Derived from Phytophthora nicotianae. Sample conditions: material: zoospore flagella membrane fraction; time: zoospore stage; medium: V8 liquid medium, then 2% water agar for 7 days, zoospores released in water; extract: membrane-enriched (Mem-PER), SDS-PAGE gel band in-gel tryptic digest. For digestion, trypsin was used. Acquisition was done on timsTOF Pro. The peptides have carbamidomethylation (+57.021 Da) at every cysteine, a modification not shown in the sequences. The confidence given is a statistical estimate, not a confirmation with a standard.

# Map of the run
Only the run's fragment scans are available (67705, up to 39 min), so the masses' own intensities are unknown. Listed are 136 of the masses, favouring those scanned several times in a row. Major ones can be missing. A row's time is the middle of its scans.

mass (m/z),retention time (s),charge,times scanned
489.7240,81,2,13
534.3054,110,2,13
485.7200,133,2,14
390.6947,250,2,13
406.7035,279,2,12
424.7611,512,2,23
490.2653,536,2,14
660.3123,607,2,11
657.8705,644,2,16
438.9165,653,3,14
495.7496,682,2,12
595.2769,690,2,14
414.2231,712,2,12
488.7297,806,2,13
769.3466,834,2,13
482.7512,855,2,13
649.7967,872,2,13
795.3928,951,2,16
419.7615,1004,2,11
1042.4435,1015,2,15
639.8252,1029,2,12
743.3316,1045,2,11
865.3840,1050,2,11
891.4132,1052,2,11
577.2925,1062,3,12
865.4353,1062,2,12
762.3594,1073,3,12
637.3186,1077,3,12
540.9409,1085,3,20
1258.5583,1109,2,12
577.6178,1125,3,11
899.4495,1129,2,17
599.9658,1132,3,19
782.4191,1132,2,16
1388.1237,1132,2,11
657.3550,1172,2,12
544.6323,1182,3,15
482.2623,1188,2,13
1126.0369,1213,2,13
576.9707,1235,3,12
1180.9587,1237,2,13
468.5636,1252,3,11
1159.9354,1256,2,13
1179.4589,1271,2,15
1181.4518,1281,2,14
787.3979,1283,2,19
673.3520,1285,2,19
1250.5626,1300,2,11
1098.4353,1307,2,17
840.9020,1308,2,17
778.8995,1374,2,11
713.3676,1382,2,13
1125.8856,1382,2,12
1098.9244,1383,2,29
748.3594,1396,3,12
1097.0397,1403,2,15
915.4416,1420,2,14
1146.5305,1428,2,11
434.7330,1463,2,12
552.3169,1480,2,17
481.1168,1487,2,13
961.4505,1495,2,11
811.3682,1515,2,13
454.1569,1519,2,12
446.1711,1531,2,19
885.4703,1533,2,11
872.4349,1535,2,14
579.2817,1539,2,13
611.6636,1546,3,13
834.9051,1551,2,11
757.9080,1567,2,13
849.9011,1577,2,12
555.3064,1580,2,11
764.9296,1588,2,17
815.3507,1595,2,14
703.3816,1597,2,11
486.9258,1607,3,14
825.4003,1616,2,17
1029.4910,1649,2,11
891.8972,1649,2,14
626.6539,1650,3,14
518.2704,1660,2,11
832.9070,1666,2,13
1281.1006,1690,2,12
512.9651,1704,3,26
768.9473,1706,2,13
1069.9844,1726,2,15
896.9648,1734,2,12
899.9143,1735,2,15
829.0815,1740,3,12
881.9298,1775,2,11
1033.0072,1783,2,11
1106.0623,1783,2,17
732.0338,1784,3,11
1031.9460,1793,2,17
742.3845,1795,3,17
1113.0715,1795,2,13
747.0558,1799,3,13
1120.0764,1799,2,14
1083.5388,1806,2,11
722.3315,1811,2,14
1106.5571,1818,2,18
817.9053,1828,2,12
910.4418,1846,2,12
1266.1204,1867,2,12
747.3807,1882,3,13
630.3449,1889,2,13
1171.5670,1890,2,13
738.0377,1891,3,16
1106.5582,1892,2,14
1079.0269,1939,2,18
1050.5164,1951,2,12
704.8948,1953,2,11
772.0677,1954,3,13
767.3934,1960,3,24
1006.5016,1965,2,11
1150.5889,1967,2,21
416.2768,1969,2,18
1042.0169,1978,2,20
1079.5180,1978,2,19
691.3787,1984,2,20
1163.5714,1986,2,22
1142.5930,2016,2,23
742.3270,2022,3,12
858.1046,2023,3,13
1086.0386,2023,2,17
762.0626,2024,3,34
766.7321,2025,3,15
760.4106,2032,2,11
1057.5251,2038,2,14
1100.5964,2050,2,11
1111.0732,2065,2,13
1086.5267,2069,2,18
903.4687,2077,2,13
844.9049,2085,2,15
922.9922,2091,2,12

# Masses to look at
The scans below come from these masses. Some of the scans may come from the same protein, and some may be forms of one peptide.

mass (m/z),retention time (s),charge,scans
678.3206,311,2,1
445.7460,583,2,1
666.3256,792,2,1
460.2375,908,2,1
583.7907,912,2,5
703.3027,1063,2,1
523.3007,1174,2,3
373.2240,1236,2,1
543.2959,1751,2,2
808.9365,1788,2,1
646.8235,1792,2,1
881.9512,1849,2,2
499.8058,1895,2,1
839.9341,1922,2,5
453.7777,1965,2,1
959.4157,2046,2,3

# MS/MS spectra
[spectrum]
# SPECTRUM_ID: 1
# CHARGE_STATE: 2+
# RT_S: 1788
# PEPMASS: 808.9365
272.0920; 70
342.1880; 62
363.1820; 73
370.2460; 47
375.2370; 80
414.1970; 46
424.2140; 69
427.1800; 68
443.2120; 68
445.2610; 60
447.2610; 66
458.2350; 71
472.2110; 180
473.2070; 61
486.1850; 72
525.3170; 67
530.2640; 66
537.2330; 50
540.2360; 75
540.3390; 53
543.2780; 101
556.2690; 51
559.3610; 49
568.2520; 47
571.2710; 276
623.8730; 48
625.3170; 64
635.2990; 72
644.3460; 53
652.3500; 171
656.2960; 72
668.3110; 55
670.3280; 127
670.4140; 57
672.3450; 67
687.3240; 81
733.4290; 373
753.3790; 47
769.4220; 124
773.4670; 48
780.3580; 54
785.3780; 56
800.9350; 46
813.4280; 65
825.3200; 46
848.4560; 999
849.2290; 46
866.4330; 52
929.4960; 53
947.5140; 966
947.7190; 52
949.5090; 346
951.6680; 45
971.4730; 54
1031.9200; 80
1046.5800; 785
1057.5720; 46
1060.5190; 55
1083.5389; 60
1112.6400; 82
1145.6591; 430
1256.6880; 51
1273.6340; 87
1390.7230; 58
ID: INDEVVVDSSAIISR
Confidence in the match: 99%
Ions assigned: 375.2370: y3+, 472.2110: b4+, 543.2780: a5+, 559.3610: y5+, 571.2710: b5+, 670.3280: b6+, 733.4290: y7+, 769.4220: b7+, 848.4560: y8+, 866.4330: b8-H2O+, 929.4960: y9-H2O+, 947.5140: y9+, 971.4730: b9+, 1046.5800: y10+, 1145.6591: y11+, 1256.6880: y12-H2O+

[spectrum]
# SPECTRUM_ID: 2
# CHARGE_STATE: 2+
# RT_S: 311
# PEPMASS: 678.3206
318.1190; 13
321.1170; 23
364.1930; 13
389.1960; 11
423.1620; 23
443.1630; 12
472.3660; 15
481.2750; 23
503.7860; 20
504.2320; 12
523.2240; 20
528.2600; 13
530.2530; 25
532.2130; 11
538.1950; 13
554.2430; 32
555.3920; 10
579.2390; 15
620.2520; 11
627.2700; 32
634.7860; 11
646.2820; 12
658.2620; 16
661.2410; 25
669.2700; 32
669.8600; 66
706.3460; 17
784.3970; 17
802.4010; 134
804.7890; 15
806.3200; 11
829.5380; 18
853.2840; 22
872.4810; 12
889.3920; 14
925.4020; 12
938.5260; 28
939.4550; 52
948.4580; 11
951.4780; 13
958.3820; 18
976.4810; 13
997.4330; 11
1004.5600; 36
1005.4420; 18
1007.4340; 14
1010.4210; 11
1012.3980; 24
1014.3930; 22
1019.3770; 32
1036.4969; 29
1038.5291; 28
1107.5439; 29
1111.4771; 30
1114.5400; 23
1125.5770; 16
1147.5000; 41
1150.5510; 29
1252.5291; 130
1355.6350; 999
ID: GMEVHPDEGGVTK
Confidence in the match: 55%
Alternative assignments: anything else (45%)
Ions assigned: 554.2430: b5+, 784.3970: y8-H2O+, 802.4010: y8+, 939.4550: y9+, 1038.5291: y10+, 1150.5510: y11-NH3+, 1355.6350: p+

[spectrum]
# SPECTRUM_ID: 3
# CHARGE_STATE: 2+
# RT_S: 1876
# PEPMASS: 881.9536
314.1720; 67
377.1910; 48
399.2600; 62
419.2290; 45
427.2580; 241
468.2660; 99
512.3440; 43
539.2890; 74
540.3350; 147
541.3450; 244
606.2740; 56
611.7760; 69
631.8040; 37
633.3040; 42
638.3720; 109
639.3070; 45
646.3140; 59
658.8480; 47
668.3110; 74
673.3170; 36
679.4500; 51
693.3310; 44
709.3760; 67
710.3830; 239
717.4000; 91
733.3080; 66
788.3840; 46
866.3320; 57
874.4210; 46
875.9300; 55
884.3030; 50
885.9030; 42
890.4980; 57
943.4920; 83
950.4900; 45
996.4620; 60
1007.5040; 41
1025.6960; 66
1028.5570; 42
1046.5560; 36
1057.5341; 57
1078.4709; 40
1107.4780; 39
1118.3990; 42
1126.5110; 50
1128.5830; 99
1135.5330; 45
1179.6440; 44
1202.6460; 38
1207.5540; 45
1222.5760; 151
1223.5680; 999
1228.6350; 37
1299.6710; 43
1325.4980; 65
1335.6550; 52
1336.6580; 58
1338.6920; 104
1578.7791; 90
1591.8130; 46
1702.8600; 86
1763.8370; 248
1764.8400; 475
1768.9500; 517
ID: not identified

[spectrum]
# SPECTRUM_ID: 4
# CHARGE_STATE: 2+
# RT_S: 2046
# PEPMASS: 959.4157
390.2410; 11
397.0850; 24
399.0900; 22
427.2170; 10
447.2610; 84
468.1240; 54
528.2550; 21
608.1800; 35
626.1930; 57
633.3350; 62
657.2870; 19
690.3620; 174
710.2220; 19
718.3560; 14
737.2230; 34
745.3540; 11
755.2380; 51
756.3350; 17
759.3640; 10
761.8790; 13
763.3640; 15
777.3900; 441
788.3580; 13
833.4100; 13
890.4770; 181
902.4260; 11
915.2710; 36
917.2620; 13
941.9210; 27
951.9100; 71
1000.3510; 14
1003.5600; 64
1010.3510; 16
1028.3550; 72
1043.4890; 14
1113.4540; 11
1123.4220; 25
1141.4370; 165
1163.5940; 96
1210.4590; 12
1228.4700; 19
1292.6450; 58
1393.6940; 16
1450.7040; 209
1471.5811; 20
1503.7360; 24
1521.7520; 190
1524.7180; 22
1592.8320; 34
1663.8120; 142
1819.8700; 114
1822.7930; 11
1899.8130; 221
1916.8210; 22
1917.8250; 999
ID: no confident match

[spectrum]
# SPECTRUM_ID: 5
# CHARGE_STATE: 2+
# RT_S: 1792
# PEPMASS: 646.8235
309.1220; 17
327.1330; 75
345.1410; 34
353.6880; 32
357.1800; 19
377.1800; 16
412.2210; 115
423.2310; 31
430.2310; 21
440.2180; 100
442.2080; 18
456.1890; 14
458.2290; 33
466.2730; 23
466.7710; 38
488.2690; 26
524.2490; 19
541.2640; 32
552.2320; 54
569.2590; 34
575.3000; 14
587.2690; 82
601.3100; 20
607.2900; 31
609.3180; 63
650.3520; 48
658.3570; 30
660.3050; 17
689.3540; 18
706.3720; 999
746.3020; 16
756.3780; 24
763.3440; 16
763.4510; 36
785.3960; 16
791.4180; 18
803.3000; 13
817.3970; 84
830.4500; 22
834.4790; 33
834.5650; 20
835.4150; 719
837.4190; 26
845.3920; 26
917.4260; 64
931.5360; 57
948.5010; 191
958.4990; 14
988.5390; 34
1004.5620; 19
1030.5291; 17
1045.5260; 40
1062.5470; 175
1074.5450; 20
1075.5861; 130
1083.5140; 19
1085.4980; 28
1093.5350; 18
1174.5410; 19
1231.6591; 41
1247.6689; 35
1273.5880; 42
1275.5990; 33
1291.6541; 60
ID: ETNIEPWFTR
Confidence in the match: 99%
Ions assigned: 327.1330: b3-H2O+, 345.1410: b3+, 353.6880: y5++, 357.1800: int. NIE, 423.2310: y3+, 430.2310: a4+, 440.2180: b4-H2O+, 458.2290: b4+, 569.2590: b5-H2O+, 587.2690: b5+, 609.3180: y4+, 689.3540: y5-NH3+, 706.3720: y5+, 817.3970: y6-H2O+, 835.4150: y6+, 948.5010: y7+, 1045.5260: y8-NH3+, 1062.5470: y8+

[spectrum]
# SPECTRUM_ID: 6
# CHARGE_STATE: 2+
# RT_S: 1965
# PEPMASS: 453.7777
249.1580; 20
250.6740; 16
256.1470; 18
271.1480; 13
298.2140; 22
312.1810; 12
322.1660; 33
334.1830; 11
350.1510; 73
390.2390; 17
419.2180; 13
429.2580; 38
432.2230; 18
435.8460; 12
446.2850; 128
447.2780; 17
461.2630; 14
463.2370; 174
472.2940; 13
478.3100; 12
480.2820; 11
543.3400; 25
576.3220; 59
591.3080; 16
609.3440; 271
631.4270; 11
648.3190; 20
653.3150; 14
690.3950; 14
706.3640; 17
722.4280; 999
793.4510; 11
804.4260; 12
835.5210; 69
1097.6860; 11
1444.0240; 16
ID: AILYWLK
Confidence in the match: 90%
Ions assigned: 298.2140: b3+, 350.1510: int. YW, 390.2390: int. ILY, 429.2580: y3-NH3+, 446.2850: y3+, 463.2370: int. LYW, 576.3220: int. ILYW, 609.3440: y4+, 722.4280: y5+, 835.5210: y6+

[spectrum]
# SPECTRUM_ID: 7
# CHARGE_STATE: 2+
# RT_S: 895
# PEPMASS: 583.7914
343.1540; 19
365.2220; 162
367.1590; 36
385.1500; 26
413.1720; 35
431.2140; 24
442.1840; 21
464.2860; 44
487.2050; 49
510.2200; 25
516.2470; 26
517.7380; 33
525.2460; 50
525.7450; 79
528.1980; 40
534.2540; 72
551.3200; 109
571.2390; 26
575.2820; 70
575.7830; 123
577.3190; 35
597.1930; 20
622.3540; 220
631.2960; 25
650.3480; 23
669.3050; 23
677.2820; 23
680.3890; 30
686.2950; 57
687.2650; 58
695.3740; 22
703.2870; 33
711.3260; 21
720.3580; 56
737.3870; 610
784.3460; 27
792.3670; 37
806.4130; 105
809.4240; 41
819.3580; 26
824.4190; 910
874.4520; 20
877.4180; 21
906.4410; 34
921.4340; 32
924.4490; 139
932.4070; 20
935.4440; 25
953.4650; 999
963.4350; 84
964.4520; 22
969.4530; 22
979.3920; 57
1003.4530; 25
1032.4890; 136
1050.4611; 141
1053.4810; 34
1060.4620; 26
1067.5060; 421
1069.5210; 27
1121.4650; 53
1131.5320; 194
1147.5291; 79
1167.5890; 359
ID: VNESDASVFAK
Confidence in the match: 99%
Ions assigned: 365.2220: y3+, 413.1720: b4-NH3+, 464.2860: y4+, 525.2460: y10-H2O++, 525.7450: y10-NH3++, 528.1980: b5-NH3+, 534.2540: y10++, 551.3200: y5+, 575.2820: p-NH3++, 622.3540: y6+, 703.2870: b7+, 720.3580: y7-NH3+, 737.3870: y7+, 784.3460: b8-H2O+, 806.4130: y8-H2O+, 824.4190: y8+, 932.4070: b9-NH3+, 935.4440: y9-H2O+, 953.4650: y9+, 1003.4530: b10-NH3+, 1050.4611: y10-NH3+, 1067.5060: y10+

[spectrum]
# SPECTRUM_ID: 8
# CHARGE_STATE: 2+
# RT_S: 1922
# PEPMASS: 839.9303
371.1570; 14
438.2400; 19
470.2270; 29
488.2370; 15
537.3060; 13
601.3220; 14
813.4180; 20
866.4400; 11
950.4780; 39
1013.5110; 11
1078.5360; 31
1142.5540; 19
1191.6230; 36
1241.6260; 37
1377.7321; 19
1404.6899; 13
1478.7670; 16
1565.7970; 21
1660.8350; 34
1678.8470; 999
ID: (ac)-ASTSVLQHFEVYQK
Confidence in the match: 99%
Ions assigned: 371.1570: b4-H2O+, 438.2400: y3+, 470.2270: b5-H2O+, 488.2370: b5+, 537.3060: y4+, 601.3220: b6+, 813.4180: y6+, 866.4400: b8+, 950.4780: y7+, 1013.5110: b9+, 1078.5360: y8+, 1142.5540: b10+, 1191.6230: y9+, 1241.6260: b11+, 1377.7321: y11+, 1404.6899: b12+, 1478.7670: y12+, 1565.7970: y13+, 1678.8470: p+

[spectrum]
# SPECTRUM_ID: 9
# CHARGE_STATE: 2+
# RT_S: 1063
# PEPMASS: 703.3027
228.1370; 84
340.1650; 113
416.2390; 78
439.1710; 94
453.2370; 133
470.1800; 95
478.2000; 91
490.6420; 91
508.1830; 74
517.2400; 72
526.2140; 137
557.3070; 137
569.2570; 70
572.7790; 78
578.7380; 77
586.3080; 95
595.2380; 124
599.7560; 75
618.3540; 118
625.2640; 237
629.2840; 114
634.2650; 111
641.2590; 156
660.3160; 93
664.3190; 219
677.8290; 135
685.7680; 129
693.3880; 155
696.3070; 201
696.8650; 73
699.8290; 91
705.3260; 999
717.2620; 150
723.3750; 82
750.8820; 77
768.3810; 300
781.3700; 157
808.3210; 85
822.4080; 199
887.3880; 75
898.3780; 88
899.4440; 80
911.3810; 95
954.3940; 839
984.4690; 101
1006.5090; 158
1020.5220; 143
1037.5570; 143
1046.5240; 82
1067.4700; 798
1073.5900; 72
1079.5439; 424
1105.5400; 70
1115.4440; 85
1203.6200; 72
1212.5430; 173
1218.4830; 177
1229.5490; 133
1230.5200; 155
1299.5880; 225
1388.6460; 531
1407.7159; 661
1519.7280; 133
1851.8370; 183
ID: not identified

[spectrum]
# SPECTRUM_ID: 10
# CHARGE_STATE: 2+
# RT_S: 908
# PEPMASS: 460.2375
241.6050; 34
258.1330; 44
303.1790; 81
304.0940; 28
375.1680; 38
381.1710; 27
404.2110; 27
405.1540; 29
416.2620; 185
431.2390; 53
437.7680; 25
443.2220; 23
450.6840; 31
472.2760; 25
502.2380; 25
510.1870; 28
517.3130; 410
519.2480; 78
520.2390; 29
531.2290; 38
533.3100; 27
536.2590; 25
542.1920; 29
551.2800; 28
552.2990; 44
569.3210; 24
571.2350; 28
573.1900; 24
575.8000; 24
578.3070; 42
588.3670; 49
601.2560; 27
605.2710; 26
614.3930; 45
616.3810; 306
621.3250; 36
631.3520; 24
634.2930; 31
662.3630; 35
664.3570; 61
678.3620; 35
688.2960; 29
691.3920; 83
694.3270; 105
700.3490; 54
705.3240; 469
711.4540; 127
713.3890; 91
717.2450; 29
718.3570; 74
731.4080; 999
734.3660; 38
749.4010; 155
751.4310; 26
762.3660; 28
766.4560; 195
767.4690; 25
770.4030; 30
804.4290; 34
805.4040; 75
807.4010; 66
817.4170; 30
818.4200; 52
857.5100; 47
ID: GMDVTLQR
Confidence in the match: 98%
Ions assigned: 303.1790: y2+, 304.0940: b3+, 416.2620: y3+, 517.3130: y4+, 616.3810: y5+, 731.4080: y6+

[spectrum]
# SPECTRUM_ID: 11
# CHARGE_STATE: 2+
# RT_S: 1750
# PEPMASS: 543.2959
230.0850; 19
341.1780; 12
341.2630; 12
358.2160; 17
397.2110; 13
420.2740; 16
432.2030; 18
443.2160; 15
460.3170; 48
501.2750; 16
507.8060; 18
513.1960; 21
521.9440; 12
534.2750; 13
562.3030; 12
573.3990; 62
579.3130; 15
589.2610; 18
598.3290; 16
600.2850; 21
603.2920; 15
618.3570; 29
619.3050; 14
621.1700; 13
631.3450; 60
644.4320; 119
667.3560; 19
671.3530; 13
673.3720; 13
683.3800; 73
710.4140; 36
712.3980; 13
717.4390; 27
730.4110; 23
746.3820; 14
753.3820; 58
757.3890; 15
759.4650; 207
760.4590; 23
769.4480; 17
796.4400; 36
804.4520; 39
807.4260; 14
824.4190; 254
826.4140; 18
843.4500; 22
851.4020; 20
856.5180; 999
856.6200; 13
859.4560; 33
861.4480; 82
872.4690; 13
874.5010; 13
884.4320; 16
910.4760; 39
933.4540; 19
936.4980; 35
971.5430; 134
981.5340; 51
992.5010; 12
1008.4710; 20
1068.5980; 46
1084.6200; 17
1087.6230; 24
ID: NDPDALSLLK
Confidence in the match: 99%
Ions assigned: 397.2110: int. PDAL, 460.3170: y4+, 513.1960: b5+, 573.3990: y5+, 644.4320: y6+, 759.4650: y7+, 856.5180: y8+, 971.5430: y9+

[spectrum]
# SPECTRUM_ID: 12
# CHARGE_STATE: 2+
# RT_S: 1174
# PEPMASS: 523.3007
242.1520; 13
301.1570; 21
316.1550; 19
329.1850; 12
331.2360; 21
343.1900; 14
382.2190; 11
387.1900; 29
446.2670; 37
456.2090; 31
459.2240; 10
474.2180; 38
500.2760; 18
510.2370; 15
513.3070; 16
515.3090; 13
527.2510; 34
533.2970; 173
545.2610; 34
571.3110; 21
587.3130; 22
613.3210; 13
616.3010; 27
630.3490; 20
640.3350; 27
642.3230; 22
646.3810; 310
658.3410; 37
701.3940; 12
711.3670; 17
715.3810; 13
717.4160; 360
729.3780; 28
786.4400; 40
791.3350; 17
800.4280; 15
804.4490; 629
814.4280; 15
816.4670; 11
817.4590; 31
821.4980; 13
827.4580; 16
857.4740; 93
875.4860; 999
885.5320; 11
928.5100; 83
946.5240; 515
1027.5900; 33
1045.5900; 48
ID: VAASALSDIAK
Confidence in the match: 99%
Ions assigned: 242.1520: b3+, 316.1550: int. LSD, 329.1850: b4+, 331.2360: y3+, 387.1900: int. ALSD, 446.2670: y4+, 513.3070: b6+, 533.2970: y5+, 646.3810: y6+, 717.4160: y7+, 786.4400: y8-H2O+, 804.4490: y8+, 857.4740: y9-H2O+, 875.4860: y9+, 928.5100: y10-H2O+, 946.5240: y10+, 1045.5900: p+

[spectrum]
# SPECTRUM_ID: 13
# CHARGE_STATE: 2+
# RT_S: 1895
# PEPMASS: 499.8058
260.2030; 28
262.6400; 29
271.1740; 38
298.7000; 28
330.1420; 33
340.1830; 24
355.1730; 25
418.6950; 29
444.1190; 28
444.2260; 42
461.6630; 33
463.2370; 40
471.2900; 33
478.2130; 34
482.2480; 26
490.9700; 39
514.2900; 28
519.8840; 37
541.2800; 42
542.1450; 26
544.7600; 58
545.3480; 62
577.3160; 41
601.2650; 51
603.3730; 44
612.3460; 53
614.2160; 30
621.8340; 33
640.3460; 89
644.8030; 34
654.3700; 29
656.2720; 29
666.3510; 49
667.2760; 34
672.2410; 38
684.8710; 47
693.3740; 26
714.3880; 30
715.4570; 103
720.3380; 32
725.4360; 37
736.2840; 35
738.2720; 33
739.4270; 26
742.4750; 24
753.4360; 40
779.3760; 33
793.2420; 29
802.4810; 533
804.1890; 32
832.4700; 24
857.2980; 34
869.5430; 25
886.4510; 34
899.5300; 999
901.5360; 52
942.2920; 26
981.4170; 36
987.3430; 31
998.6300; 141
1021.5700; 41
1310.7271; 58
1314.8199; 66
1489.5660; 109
ID: VPSGLWVLK
Confidence in the match: 99%
Ions assigned: 444.2260: int. SGLW, 541.2800: int. PSGLW, 545.3480: y4+, 640.3460: b6+, 715.4570: y6+, 739.4270: b7+, 802.4810: y7+, 899.5300: y8+

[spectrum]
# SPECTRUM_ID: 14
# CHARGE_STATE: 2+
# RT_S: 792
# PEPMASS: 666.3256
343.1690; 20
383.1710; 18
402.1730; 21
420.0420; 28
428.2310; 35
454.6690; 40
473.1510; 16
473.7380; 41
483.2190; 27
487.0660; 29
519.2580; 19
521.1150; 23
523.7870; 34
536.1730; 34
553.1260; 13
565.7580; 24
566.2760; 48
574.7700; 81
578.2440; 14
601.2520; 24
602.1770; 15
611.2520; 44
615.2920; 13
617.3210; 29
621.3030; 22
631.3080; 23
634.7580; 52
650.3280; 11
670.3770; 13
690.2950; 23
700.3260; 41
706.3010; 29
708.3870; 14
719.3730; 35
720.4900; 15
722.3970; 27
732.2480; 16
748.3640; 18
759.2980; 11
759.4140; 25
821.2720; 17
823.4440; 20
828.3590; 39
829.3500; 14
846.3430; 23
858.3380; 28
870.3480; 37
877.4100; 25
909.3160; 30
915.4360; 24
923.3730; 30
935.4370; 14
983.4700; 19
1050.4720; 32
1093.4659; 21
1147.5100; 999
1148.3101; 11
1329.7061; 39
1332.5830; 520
ID: ALPDSEVTEQSR
Confidence in the match: 30%
Alternative assignments: anything else (70%)
Ions assigned: 519.2580: y4+, 565.7580: y10-NH3++, 719.3730: y6+, 935.4370: y8+, 1050.4720: y9+, 1147.5100: y10+

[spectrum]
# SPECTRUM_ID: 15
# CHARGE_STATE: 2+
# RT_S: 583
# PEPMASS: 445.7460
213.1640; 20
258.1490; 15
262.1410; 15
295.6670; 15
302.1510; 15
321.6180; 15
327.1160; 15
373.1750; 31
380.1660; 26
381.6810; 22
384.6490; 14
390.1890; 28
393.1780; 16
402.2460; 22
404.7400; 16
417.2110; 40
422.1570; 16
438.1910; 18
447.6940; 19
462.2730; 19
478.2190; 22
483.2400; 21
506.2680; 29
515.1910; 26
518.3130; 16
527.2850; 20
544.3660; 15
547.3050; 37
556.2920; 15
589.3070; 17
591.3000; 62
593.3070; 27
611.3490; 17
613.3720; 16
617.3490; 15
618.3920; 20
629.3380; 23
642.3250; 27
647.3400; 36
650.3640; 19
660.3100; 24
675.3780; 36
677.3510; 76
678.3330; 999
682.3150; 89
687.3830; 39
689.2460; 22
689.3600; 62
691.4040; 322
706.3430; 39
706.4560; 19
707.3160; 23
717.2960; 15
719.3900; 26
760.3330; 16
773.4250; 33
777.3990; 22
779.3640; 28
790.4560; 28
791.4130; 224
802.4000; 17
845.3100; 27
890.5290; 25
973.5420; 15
ID: LVSTVEDK
Confidence in the match: 55%
Alternative assignments: anything else (45%)
Ions assigned: 213.1640: b2+, 262.1410: y2+, 373.1750: y3-H2O+, 591.3000: y5+, 611.3490: b6-H2O+, 678.3330: y6+, 777.3990: y7+

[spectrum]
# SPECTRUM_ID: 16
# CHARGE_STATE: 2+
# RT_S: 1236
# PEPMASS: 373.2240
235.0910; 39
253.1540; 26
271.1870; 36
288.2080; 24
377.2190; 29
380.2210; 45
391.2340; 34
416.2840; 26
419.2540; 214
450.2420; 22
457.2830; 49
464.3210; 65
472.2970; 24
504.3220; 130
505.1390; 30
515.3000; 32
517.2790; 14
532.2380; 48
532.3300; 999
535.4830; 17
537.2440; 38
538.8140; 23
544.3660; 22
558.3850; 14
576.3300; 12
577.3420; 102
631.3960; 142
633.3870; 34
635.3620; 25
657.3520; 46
ID: GGVLMLR
Confidence in the match: 30%
Alternative assignments: anything else (70%)
Ions assigned: 288.2080: y2+, 457.2830: int. VLML, 515.3000: y4-NH3+, 532.3300: y4+, 631.3960: y5+

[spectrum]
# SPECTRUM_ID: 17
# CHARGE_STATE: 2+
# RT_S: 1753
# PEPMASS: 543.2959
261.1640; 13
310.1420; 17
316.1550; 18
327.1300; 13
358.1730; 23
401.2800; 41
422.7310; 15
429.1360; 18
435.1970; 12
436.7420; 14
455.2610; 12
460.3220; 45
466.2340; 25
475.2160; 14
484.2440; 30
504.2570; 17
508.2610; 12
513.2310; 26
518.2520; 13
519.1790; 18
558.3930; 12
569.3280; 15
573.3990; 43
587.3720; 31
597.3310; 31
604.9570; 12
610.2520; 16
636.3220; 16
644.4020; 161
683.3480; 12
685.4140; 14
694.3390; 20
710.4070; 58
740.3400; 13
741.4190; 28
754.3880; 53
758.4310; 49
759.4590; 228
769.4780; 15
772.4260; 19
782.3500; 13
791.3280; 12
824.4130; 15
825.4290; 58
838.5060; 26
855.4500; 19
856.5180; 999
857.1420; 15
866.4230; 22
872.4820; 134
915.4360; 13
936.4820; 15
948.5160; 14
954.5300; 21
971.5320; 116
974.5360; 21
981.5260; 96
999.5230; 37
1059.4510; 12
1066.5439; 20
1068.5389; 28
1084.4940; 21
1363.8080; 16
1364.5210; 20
The same precursor as scan 11 and at about the same time. Shared peaks include that scan's y4+, y5+, y7+, y8+ and y9+.
ID: NDPDALSLLK
Confidence in the match: 98%
Ions assigned: 327.1300: b3+, 460.3220: y4+, 484.2440: int. PDALS, 573.3990: y5+, 759.4590: y7+, 838.5060: y8-H2O+, 856.5180: y8+, 954.5300: y9-NH3+, 971.5320: y9+

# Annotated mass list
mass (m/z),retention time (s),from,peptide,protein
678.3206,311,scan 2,GMEVHPDEGGVTK (uncertain),"Ribosome biogenesis protein BOP1 homolog (A0A0W8DMM5), if the peptide is right"
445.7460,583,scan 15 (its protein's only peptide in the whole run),LVSTVEDK (uncertain),"Deoxyribodipyrimidine photo-lyase (W2KA68), if the peptide is right (rests on one peptide)"
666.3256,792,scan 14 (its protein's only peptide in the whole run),ALPDSEVTEQSR (only a guess),"5-formyltetrahydrofolate cyclo-ligase (A0A0W8DLR6), if the peptide is right (rests on one peptide)"
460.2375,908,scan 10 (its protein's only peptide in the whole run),GMDVTLQR,ATPase F1/V1/A1 complex alpha/beta subunit nucleotide-binding domain-containing protein (W2HGE6) (rests on one peptide)
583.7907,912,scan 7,VNESDASVFAK,Ribosome biogenesis protein BOP1 homolog (A0A0W8DMM5)
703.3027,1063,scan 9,unknown,-
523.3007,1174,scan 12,VAASALSDIAK,Sperm-associated antigen 6 (W2L316)
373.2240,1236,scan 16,GGVLMLR (only a guess),"Oxidation resistance protein 1 (W2NVZ6), if the peptide is right"
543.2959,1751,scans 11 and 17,NDPDALSLLK,Oxidation resistance protein 1 (W2NVZ6)
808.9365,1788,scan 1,INDEVVVDSSAIISR,Prostaglandin E synthase 2 (A0A0W8D319)
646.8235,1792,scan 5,ETNIEPWFTR,Prostaglandin E synthase 2 (A0A0W8D319)
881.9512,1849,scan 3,unknown,-
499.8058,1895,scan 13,VPSGLWVLK,Band 7 domain-containing protein (W2MFT4)
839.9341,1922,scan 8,(ac)-ASTSVLQHFEVYQK,Sperm-associated antigen 6 (W2L316)
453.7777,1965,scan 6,AILYWLK,Oxidation resistance protein 1 (W2NVZ6)
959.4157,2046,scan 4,unknown,-

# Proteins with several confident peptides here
- Scans 1 and 5: 2 peptides of Prostaglandin E synthase 2 (AM588_10006820, A0A0W8D319). These scans cover residues 158-172 and 316-325 of its 339 residues.
- Scans 6, 11 and 17: 2 peptides of Oxidation resistance protein 1 (L914_04125, W2NVZ6). These scans cover residues 701-717 of its 1079 residues. Scan 16 may belong here too.
- Scans 8 and 12: 2 peptides of Sperm-associated antigen 6 (L914_09722, W2L316). These scans cover residues 2-15 and 186-196 of its 509 residues.